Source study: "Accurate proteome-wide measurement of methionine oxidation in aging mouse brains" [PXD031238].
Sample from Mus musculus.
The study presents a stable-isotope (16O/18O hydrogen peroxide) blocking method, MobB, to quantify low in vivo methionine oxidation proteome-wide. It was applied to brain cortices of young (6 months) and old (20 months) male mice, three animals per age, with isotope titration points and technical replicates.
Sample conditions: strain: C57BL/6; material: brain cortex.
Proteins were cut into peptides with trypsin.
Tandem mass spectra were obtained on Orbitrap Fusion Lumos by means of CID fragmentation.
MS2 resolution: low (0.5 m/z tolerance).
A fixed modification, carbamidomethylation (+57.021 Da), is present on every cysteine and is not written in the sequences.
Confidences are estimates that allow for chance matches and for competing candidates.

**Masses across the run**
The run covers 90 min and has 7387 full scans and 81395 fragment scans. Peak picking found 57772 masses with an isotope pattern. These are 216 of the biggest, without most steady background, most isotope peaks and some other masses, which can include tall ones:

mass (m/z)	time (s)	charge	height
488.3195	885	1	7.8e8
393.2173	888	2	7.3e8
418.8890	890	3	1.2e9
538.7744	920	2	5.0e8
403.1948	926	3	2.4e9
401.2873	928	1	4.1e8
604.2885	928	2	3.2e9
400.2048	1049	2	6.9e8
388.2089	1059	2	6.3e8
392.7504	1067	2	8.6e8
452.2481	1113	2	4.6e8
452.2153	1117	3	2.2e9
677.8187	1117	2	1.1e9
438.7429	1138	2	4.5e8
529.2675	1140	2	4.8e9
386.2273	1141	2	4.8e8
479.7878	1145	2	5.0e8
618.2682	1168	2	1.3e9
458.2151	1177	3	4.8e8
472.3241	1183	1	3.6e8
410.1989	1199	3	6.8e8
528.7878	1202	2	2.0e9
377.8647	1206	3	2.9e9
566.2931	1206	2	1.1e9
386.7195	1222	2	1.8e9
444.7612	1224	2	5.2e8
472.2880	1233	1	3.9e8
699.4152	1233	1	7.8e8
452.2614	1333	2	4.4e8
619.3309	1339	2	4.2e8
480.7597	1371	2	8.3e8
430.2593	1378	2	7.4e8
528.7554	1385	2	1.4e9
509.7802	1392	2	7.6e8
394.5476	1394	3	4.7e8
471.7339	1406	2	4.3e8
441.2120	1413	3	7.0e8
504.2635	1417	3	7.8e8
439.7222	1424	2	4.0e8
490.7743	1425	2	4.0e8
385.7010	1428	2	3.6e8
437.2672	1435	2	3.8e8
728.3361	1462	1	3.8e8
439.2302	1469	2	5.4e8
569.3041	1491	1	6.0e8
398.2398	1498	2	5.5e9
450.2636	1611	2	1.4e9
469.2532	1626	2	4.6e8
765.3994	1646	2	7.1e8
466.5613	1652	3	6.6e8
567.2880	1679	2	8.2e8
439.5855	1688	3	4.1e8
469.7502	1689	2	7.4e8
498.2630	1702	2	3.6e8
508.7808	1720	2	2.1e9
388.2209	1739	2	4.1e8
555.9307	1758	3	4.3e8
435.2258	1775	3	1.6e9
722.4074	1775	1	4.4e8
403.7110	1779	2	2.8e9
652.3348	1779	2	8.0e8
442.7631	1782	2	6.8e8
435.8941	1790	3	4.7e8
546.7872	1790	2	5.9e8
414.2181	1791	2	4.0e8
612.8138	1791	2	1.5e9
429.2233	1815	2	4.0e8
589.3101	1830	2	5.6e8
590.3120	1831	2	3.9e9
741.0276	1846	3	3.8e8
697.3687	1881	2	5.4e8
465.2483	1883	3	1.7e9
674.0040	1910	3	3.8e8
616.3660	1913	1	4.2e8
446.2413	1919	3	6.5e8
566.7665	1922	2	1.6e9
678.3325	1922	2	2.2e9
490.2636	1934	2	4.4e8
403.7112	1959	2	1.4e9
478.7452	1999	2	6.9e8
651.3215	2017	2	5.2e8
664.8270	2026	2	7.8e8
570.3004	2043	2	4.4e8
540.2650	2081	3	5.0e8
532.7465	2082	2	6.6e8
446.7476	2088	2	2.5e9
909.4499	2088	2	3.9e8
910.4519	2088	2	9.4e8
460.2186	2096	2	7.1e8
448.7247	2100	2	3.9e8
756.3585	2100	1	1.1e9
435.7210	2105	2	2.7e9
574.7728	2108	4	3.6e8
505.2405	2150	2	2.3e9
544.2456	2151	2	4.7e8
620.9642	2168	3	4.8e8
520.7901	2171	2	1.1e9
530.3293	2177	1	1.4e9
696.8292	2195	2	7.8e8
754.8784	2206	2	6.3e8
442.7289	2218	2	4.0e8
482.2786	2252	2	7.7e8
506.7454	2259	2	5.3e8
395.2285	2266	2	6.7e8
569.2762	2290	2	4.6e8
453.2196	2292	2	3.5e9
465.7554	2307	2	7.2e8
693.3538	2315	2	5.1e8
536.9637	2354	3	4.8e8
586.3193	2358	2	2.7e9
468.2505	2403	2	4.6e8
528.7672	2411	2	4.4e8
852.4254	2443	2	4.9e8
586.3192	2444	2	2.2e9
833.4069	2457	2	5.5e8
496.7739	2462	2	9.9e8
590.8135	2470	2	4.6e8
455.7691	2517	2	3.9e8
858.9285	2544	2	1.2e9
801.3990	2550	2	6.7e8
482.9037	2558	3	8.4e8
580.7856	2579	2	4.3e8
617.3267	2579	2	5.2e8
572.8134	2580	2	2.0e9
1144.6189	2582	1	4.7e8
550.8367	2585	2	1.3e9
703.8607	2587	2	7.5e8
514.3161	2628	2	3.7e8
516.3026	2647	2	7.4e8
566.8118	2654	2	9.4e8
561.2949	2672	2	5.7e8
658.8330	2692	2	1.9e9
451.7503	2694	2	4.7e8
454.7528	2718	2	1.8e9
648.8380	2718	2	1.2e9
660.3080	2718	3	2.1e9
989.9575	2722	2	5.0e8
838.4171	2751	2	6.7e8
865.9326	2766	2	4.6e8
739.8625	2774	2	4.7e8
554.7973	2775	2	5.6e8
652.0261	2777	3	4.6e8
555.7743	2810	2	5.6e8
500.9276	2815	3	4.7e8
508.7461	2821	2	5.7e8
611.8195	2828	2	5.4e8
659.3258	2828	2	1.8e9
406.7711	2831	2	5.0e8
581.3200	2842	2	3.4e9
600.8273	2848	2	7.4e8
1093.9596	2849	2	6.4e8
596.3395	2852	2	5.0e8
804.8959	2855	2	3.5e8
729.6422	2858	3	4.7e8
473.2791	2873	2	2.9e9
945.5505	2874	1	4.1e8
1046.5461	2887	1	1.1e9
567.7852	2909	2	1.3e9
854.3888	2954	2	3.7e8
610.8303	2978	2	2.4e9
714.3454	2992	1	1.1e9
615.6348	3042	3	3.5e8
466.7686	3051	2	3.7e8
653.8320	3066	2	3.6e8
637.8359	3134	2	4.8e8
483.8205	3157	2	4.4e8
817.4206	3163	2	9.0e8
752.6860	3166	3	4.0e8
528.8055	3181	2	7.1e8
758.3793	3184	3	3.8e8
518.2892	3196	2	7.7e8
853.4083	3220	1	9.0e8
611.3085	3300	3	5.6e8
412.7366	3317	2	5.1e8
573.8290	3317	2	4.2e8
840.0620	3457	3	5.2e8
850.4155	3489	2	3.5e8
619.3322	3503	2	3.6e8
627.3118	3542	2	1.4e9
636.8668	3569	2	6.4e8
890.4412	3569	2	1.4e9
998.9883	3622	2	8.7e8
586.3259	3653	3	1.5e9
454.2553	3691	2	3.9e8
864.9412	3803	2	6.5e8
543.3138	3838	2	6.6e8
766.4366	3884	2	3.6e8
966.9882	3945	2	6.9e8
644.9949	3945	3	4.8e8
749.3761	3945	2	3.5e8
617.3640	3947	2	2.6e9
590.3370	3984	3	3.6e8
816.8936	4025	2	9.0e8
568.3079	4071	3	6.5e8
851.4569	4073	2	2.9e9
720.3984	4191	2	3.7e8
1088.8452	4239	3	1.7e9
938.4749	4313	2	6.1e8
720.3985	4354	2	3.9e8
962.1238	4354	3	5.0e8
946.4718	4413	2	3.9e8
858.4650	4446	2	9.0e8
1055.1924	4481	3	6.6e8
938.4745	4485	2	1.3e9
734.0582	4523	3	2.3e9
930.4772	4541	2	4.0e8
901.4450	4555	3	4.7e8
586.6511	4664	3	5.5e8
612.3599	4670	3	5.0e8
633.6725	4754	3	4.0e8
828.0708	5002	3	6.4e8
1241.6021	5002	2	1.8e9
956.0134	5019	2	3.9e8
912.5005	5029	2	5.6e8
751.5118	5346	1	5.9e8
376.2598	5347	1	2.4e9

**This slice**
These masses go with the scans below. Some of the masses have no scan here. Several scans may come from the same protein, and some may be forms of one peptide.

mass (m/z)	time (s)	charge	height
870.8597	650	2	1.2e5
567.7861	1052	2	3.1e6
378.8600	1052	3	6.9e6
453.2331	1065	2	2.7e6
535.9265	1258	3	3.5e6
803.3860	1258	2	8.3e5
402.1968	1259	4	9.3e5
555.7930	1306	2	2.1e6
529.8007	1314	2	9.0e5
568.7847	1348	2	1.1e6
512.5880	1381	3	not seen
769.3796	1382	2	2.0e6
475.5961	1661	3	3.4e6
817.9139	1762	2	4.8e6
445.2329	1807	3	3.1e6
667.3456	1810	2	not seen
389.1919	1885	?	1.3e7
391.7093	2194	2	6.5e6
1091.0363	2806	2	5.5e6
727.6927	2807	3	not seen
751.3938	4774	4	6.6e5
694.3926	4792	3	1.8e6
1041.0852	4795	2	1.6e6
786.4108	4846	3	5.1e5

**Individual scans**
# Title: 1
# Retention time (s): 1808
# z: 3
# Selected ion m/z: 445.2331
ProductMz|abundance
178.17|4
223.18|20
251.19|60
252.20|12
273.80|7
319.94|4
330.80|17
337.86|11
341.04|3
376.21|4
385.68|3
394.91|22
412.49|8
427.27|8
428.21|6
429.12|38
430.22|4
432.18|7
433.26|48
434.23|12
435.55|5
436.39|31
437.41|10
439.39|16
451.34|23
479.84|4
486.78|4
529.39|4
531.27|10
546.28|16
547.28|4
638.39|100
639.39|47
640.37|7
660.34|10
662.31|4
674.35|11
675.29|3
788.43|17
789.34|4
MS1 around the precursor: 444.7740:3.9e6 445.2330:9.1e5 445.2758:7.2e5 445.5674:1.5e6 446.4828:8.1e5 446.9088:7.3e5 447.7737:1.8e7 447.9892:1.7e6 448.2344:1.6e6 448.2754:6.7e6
Assigned peaks:
  273.80 y5²⁺
  330.80 b5²⁺
  337.86 y6²⁺
  376.21 y3
  385.68 b6-H2O²⁺
  394.91 b6²⁺
  432.18 b3
  433.26 y4
  434.23 y4+i
  439.39 precursor-H2O³⁺
  451.34 b7²⁺
  479.84 b8²⁺
  531.27 b4
  546.28 y5
  547.28 y5+i
  660.34 b5
  674.35 y6
  675.29 y6+i
  788.43 b6
  789.34 b6+i
Sequence: RFQVEQIGDNK (prob. 99%)

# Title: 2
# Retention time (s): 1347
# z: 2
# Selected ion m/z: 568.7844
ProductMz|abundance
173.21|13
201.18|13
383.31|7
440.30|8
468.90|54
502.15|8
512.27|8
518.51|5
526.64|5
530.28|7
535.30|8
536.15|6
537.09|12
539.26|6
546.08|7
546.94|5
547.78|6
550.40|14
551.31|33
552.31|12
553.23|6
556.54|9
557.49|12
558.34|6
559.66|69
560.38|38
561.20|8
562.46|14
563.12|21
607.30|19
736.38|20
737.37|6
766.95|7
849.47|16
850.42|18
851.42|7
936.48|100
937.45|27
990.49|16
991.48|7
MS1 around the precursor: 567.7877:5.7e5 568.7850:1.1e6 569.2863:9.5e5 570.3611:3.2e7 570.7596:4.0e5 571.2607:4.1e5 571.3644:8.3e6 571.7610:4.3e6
Assigned peaks:
  173.21 a2
  201.18 b2
  383.31 b4-H2O
  468.90 y8²⁺
  512.27 b5-H2O
  518.51 y9²⁺
  530.28 b5
  559.66 precursor-H2O²⁺
  607.30 y5
  736.38 y6
  737.37 y6+i
  849.47 y7
  936.48 y8
  937.45 y8+i
  990.49 b9
  991.48 b9+i
Sequence: TVSLENM(ox)AQK (prob. 99%)

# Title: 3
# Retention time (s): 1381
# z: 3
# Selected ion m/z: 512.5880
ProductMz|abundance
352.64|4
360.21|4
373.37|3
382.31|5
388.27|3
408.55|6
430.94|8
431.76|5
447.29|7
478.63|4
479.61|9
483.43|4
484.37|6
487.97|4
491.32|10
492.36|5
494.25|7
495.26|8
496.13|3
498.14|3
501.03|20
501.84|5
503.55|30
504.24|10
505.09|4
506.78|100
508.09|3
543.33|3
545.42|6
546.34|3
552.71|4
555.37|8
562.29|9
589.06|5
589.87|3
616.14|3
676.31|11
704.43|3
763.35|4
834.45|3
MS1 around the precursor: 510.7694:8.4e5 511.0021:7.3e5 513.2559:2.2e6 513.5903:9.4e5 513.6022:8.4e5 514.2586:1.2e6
Assigned peaks:
  360.21 y3
  382.31 y7²⁺
  430.94 b8²⁺
  447.29 y4
  491.32 y9²⁺
  506.78 precursor-H2O³⁺
  555.37 b5
  562.29 y5
  676.31 y6
  704.43 y13²⁺
  763.35 y7
  834.45 y8
Sequence: KLEALM(ox)ASNDSANR (prob. 99%)

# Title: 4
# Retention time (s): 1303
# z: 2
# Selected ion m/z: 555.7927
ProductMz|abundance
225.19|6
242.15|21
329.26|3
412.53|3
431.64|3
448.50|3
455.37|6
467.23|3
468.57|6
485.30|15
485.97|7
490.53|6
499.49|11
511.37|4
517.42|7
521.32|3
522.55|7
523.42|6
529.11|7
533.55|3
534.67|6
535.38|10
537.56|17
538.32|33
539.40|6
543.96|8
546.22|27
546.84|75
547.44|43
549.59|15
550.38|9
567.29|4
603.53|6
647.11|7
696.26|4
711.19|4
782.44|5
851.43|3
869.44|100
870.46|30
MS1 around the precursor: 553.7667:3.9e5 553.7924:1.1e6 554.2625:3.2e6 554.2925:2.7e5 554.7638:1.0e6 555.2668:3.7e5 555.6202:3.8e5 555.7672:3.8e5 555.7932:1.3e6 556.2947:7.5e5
Assigned peaks:
  225.19 b2-NH3
  242.15 b2
  499.49 y9²⁺
  546.84 precursor-H2O²⁺
  567.29 y5
  782.44 y7
  851.43 y8-H2O
  869.44 y8
  870.46 y8+i
Sequence: IQSTNYGTVK (prob. 90%)

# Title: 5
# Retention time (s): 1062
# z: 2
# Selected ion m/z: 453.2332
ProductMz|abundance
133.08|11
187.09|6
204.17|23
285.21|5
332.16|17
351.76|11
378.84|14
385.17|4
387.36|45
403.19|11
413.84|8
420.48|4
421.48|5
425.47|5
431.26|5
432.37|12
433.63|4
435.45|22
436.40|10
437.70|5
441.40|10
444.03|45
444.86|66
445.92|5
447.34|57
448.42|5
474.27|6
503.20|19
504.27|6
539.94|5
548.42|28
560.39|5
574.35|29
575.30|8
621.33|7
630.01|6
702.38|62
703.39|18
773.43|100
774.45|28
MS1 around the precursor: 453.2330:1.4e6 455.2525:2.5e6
Assigned peaks:
  133.08 y1
  187.09 y2-NH3
  204.17 y2
  285.21 b2
  332.16 y3
  351.76 b6²⁺
  385.17 y4-H2O
  387.36 b7²⁺
  403.19 y4
  432.37 b3
  444.03 precursor-H2O²⁺
  474.27 y5
  503.20 b4
  504.27 b4+i
  574.35 b5
  575.30 b5+i
  621.33 y6
  702.38 b6
  703.39 b6+i
  773.43 b7
  774.45 b7+i
Sequence: RQFAAQAN (prob. 99%)

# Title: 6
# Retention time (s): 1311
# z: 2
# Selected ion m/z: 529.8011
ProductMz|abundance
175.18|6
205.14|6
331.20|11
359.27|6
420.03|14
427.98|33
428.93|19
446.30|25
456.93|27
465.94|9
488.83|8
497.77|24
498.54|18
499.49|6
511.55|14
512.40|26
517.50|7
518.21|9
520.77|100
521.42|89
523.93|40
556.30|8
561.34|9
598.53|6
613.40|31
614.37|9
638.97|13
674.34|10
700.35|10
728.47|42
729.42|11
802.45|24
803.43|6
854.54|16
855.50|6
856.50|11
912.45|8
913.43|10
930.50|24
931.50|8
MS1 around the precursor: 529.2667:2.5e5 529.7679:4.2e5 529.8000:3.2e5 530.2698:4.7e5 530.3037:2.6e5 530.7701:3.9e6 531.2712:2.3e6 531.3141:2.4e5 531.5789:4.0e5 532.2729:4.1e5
Assigned peaks:
  175.18 y1
  359.27 y3
  446.30 y4
  456.93 y8-H2O²⁺
  465.94 y8²⁺
  520.77 precursor-H2O²⁺
  561.34 y5
  613.40 b5
  614.37 b5+i
  674.34 y6
  700.35 b6
  802.45 y7
  803.43 y7+i
  856.50 a8
  912.45 y8-H2O
  913.43 y8-NH3
  930.50 y8
  931.50 y8+i
Sequence: KQQLDSALR (prob. 99%)

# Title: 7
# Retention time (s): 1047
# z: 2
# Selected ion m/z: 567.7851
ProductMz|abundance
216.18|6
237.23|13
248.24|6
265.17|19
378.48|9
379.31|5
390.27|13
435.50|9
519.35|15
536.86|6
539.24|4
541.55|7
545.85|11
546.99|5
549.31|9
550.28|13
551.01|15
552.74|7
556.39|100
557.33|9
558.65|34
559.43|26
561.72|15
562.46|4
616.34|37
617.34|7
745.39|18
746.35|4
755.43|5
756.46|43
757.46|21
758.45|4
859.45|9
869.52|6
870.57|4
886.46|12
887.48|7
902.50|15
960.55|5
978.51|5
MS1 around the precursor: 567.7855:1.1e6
Assigned peaks:
  216.18 b2
  390.27 y3
  519.35 b4 or y4
  558.65 precursor-H2O²⁺
  616.34 y5
  617.34 y5+i
  745.39 b6
  746.35 b6+i
  755.43 y6-NH3
  859.45 b7
  902.50 y7-NH3
  960.55 b8
Sequence: SQFRPENTR (prob. 99%)

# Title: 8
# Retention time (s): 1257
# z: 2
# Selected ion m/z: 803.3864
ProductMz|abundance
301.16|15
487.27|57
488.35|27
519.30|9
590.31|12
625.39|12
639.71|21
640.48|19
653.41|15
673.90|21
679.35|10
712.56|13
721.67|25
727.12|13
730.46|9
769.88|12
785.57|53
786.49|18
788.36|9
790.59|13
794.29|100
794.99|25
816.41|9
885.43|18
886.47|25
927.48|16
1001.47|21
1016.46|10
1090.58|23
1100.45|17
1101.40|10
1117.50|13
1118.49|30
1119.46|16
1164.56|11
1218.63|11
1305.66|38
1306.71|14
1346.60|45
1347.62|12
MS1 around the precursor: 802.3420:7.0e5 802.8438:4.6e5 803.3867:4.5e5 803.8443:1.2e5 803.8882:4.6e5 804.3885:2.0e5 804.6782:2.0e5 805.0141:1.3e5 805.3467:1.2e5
Assigned peaks:
  301.16 b2
  519.30 y5
  590.31 y6
  653.41 y12²⁺
  673.90 b12²⁺
  679.35 b5
  730.46 b13²⁺
  788.36 a6
  790.59 y8
  794.29 precursor-H2O²⁺
  816.41 b6
  927.48 y9
  1016.46 b8
  1090.58 y10
  1218.63 y11
  1305.66 y12
  1306.71 y12+i
  1346.60 b12
  1347.62 b12+i
Sequence: YHSQYHTVAGSDIK (prob. 99%)

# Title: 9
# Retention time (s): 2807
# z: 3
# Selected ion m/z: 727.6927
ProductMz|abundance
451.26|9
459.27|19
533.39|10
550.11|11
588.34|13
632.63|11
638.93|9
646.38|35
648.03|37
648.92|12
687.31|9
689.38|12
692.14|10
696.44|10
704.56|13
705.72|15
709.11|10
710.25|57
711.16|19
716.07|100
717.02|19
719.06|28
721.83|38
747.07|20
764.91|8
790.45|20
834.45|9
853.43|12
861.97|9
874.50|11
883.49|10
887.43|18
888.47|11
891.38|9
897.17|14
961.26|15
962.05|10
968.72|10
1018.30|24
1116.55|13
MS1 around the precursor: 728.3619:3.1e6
Assigned peaks:
  459.27 y4 or b4
  533.39 y9²⁺
  588.34 y5
  632.63 b11²⁺
  648.03 y11²⁺
  687.31 b12-H2O²⁺
  689.38 y6
  696.44 b12²⁺
  704.56 y12²⁺
  721.83 precursor-H2O³⁺
  747.07 b13²⁺
  790.45 y7
  861.97 y15²⁺ or b15²⁺
  887.43 b8
  888.47 b8+i
  1018.30 b18²⁺
  1116.55 b10
Sequence: LEESSNNLTQFQTTEAQLK (prob. 90%)

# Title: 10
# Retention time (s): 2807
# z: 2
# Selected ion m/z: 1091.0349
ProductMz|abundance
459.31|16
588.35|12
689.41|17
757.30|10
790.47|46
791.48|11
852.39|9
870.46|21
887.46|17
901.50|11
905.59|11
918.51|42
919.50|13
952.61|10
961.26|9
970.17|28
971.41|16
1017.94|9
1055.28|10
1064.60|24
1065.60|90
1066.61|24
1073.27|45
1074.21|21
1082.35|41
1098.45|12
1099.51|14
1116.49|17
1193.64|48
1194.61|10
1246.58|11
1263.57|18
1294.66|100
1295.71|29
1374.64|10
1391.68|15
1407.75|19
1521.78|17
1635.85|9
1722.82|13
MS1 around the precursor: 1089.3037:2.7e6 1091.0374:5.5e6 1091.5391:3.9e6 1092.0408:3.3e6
Same neutral mass as scan 9, in a different charge state and at about the same time. Recurring here: scan 9's b8, b10, y5, y6 and y7.
Assigned peaks:
  459.31 y4 or b4
  588.35 y5
  689.41 y6
  757.30 b7-NH3
  790.47 y7
  791.48 y7+i
  870.46 b8-NH3
  887.46 b8
  901.50 y8-NH3
  905.59 y16²⁺
  918.51 y8
  919.50 y8+i
  970.17 y17²⁺
  1065.60 y9
  1066.61 y9+i
  1082.35 precursor-H2O²⁺
  1098.45 b10-H2O
  1099.51 b10-NH3
  1116.49 b10
  1193.64 y10
  1194.61 y10+i
  1246.58 b11-NH3
  1263.57 b11
  1294.66 y11
  1295.71 y11+i
  1374.64 b12-NH3
  1391.68 b12
  1407.75 y12
  1521.78 y13
  1635.85 y14
  1722.82 b15 or y15
Sequence: LEESSNNLTQFQTTEAQLK (prob. 99%)

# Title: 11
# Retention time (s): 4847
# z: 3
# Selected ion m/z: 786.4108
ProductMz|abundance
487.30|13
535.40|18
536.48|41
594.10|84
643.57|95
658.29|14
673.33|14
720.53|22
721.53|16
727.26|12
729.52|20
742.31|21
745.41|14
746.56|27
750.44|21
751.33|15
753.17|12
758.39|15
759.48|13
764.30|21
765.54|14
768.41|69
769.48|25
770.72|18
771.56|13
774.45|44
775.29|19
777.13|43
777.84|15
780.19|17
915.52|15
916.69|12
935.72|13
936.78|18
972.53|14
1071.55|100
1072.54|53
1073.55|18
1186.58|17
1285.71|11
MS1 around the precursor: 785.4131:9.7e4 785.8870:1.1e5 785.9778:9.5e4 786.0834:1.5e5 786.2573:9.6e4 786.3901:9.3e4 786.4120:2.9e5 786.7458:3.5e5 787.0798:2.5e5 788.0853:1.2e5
Assigned peaks:
  487.30 y5
  535.40 b11-H2O²⁺
  536.48 y9²⁺
  594.10 b12²⁺
  643.57 b13²⁺
  673.33 y6
  745.41 b7
  780.19 precursor-H2O³⁺
  915.52 b9
  935.72 b17²⁺
  1071.55 y9
  1072.54 y9+i
  1186.58 b12
  1285.71 b13
Sequence: TSESQLVAVTAVVPDWWPTAAK at M+1 (prob. 90%)

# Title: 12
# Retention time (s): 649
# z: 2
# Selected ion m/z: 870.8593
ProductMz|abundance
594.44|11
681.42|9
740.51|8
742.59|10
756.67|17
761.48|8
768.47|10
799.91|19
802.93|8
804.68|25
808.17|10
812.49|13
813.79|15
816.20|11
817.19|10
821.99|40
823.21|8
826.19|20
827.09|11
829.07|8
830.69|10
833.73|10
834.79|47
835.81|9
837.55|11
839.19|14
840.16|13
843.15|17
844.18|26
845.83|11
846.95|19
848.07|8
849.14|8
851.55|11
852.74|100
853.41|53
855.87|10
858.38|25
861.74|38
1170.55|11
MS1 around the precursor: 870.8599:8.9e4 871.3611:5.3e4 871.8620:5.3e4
Assigned peaks:
  594.44 y6
  681.42 y7
  742.59 b13
  768.47 y8
  837.55 y9-H2O
  861.74 precursor-H2O²⁺
  1170.55 y14
Sequence: GGGGGGGGGGGGGSGSSSGSSTSR (prob. 90%)

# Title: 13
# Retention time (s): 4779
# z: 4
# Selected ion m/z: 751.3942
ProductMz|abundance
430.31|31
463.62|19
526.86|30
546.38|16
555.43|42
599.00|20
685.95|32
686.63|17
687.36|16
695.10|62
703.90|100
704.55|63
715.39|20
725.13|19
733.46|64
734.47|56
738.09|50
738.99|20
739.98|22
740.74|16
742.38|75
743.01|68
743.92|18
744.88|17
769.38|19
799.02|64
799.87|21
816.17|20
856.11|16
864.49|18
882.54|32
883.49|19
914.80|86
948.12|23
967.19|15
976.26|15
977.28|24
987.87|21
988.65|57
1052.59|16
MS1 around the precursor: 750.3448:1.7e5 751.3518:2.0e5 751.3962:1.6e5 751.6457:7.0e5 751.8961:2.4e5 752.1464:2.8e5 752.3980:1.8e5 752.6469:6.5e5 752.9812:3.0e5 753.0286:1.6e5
Assigned peaks:
  430.31 y4
  526.86 y11²⁺ or b11²⁺
  555.43 y12²⁺
  599.00 y13²⁺
  703.90 y15²⁺
  733.46 b15-H2O²⁺
  742.38 b15²⁺
  769.38 b8
  799.02 b16²⁺
  864.49 b9-H2O
  967.19 b20-H2O²⁺ or y20-H2O²⁺
  976.26 y20²⁺ or b20²⁺
  1052.59 y11 or b11
Sequence: GPDAAPFLLGLSTNELPLSGPPTGAAQPSAR (prob. 90%)

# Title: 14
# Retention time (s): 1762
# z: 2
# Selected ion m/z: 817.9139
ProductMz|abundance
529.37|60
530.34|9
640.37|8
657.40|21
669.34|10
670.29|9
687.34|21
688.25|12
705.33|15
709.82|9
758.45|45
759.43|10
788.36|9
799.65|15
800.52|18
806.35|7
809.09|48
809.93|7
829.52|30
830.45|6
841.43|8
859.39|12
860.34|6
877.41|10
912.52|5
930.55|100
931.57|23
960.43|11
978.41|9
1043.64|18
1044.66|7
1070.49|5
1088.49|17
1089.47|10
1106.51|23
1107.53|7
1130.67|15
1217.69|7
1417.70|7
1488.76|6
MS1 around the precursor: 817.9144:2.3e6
Assigned peaks:
  529.37 y5
  530.34 y5+i
  640.37 y6-NH3
  657.40 y6
  687.34 b7-H2O
  705.33 b7
  709.82 y14²⁺
  758.45 y7
  759.43 y7+i
  788.36 b8-H2O
  806.35 b8
  809.09 precursor-H2O²⁺
  829.52 y8
  830.45 y8+i
  859.39 b9-H2O
  877.41 b9
  912.52 y9-H2O
  930.55 y9
  931.57 y9+i
  960.43 b10-H2O
  978.41 b10
  1043.64 y10
  1044.66 y10+i
  1088.49 b11-H2O
  1106.51 b11
  1107.53 b11+i
  1130.67 y11
  1217.69 y12
  1417.70 b14
  1488.76 b15
Sequence: SESNSSITATQPTLAK (prob. 99%)

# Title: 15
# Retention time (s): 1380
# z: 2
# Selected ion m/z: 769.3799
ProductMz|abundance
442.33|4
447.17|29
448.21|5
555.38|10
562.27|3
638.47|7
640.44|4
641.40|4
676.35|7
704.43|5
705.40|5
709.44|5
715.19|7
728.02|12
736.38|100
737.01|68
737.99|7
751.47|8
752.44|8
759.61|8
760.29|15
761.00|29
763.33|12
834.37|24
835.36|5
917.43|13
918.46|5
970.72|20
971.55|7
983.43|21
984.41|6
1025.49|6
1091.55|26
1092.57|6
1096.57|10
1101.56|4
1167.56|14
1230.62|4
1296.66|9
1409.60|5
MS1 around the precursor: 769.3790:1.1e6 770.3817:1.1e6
Assigned peaks:
  442.33 b4
  447.17 y4
  448.21 y4+i
  555.38 b5
  562.27 y5
  676.35 y6
  704.43 y13²⁺
  759.61 precursor-H2O²⁺
  760.29 precursor-NH3²⁺
  763.33 y7
  834.37 y8
  835.36 y8+i
  1230.62 b12-NH3
Sequence: KLEALM(ox)ASNDSANR at M+2 (prob. 99%)

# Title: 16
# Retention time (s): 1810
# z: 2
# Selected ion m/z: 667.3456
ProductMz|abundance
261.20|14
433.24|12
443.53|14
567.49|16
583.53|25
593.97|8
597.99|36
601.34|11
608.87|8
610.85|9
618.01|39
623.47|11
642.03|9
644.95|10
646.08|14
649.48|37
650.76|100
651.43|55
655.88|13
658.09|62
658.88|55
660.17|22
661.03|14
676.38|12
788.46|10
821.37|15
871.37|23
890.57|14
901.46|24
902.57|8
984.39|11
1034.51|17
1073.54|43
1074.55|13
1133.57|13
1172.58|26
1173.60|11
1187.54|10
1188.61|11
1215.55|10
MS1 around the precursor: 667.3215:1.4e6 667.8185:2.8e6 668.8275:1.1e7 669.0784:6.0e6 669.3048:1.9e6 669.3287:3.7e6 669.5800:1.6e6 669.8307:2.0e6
The same neutral mass as scan 1, at another charge and at about the same time. Recurring here: that scan's b5, b6 and y4.
Assigned peaks:
  261.20 y2
  433.24 y4
  658.09 precursor-H2O²⁺
  660.17 b5
  788.46 b6
  901.46 b7
  1073.54 b9
  1074.55 b9+i
  1187.54 b10
Sequence: RFQVEQIGDNK (prob. 99%)

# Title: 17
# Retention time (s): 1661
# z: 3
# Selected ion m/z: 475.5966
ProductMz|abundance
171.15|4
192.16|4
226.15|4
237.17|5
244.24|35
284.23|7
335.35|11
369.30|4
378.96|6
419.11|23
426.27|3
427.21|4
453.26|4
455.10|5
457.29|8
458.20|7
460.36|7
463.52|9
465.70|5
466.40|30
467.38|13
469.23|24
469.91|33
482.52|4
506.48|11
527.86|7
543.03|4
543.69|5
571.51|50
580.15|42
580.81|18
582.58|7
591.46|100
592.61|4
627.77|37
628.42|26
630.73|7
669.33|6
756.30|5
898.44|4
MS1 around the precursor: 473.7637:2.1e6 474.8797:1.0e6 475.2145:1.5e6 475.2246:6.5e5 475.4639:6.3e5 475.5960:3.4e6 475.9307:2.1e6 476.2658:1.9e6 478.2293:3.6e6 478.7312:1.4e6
Assigned peaks:
  171.15 b2
  226.15 y2-H2O
  237.17 y5²⁺
  244.24 y2
  284.23 b3
  335.35 y7²⁺
  378.96 b7²⁺
  419.11 y12³⁺ or b8-NH3²⁺
  427.21 b8²⁺
  463.52 y9²⁺
  469.91 precursor-H2O³⁺
  527.86 y10²⁺
  571.51 y11²⁺
  591.46 b12²⁺
  627.77 y12²⁺
  628.42 b6
  669.33 y7
  756.30 b7
Sequence: GLLSEQKPVGGDPK (prob. 99%)

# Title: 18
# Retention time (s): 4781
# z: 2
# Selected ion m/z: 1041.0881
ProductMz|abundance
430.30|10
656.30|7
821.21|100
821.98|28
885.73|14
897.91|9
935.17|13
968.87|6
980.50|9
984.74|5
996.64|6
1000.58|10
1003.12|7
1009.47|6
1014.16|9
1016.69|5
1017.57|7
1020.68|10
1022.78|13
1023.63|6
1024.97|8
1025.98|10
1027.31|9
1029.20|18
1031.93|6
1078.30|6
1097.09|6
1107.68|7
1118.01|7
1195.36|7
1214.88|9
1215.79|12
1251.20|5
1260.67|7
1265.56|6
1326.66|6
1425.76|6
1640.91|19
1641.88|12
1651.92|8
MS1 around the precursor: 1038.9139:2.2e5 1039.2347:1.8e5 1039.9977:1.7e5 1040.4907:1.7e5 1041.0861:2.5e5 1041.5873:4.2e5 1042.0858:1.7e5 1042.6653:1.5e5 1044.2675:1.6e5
Assigned peaks:
  430.30 y4
  656.30 y6
  821.21 y16²⁺ or b8
  885.73 y17²⁺
  935.17 y18²⁺
  984.74 y19²⁺
  1031.93 precursor-H2O²⁺
  1260.67 y12
  1326.66 b13
  1425.76 b14
  1640.91 y16
  1641.88 y16+i
  1651.92 b16
Sequence: IVVEPPDAASFTVVLLAPSR (prob. 90%)

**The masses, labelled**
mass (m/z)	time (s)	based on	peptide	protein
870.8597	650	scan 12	GGGGGGGGGGGGGSGSSSGSSTSR	Pi4ka
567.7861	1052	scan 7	SQFRPENTR	Serpini1
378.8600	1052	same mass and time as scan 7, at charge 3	SQFRPENTR	Serpini1
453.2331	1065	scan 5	RQFAAQAN	Actn2 (or a close relative)
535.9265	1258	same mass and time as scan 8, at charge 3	YHSQYHTVAGSDIK	Pi4ka
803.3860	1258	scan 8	YHSQYHTVAGSDIK	Pi4ka
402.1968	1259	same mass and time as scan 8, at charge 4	YHSQYHTVAGSDIK	Pi4ka
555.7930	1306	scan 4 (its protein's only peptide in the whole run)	IQSTNYGTVK	P2rx7 (rests on one peptide)
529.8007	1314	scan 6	KQQLDSALR	Dst
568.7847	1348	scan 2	TVSLENM(ox)AQK	Dst
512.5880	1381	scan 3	KLEALM(ox)ASNDSANR	Dst
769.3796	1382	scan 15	KLEALM(ox)ASNDSANR at M+2	Dst
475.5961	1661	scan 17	GLLSEQKPVGGDPK	Dst
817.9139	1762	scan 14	SESNSSITATQPTLAK	Dst
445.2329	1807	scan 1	RFQVEQIGDNK	Dst
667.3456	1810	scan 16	RFQVEQIGDNK	Dst
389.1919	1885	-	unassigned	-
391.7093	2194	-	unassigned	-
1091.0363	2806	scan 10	LEESSNNLTQFQTTEAQLK	Dst
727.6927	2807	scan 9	LEESSNNLTQFQTTEAQLK	Dst
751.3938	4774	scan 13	GPDAAPFLLGLSTNELPLSGPPTGAAQPSAR	Iba57
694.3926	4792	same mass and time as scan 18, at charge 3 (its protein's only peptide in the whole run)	IVVEPPDAASFTVVLLAPSR	Rasgrf2 (rests on one peptide)
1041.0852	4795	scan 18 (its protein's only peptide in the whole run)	IVVEPPDAASFTVVLLAPSR	Rasgrf2 (rests on one peptide)
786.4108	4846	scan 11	TSESQLVAVTAVVPDWWPTAAK at M+1	Iba57

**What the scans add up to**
- Scans 1, 2, 3, 6, 9, 10, 14, 15, 16 and 17: 7 peptides of Dystonin (Dst, Q91ZU6). These scans cover residues 4551-4569, 4985-4994, 5151-5164, 6220-6233, 6300-6308, 7116-7126 and 7184-7199 of its 7393 residues.
- Scans 8 and 12: 2 peptides of Phosphatidylinositol 4-kinase alpha (Pi4ka, E9Q3L2). These scans cover residues 8-31 and 527-540 of its 2105 residues.
- Scans 11 and 13: 2 peptides of Iron-sulfur cluster assembly factor IBA57, mitochondrial (Iba57, Q8CAK1). These scans cover residues 63-93 and 337-358 of its 358 residues.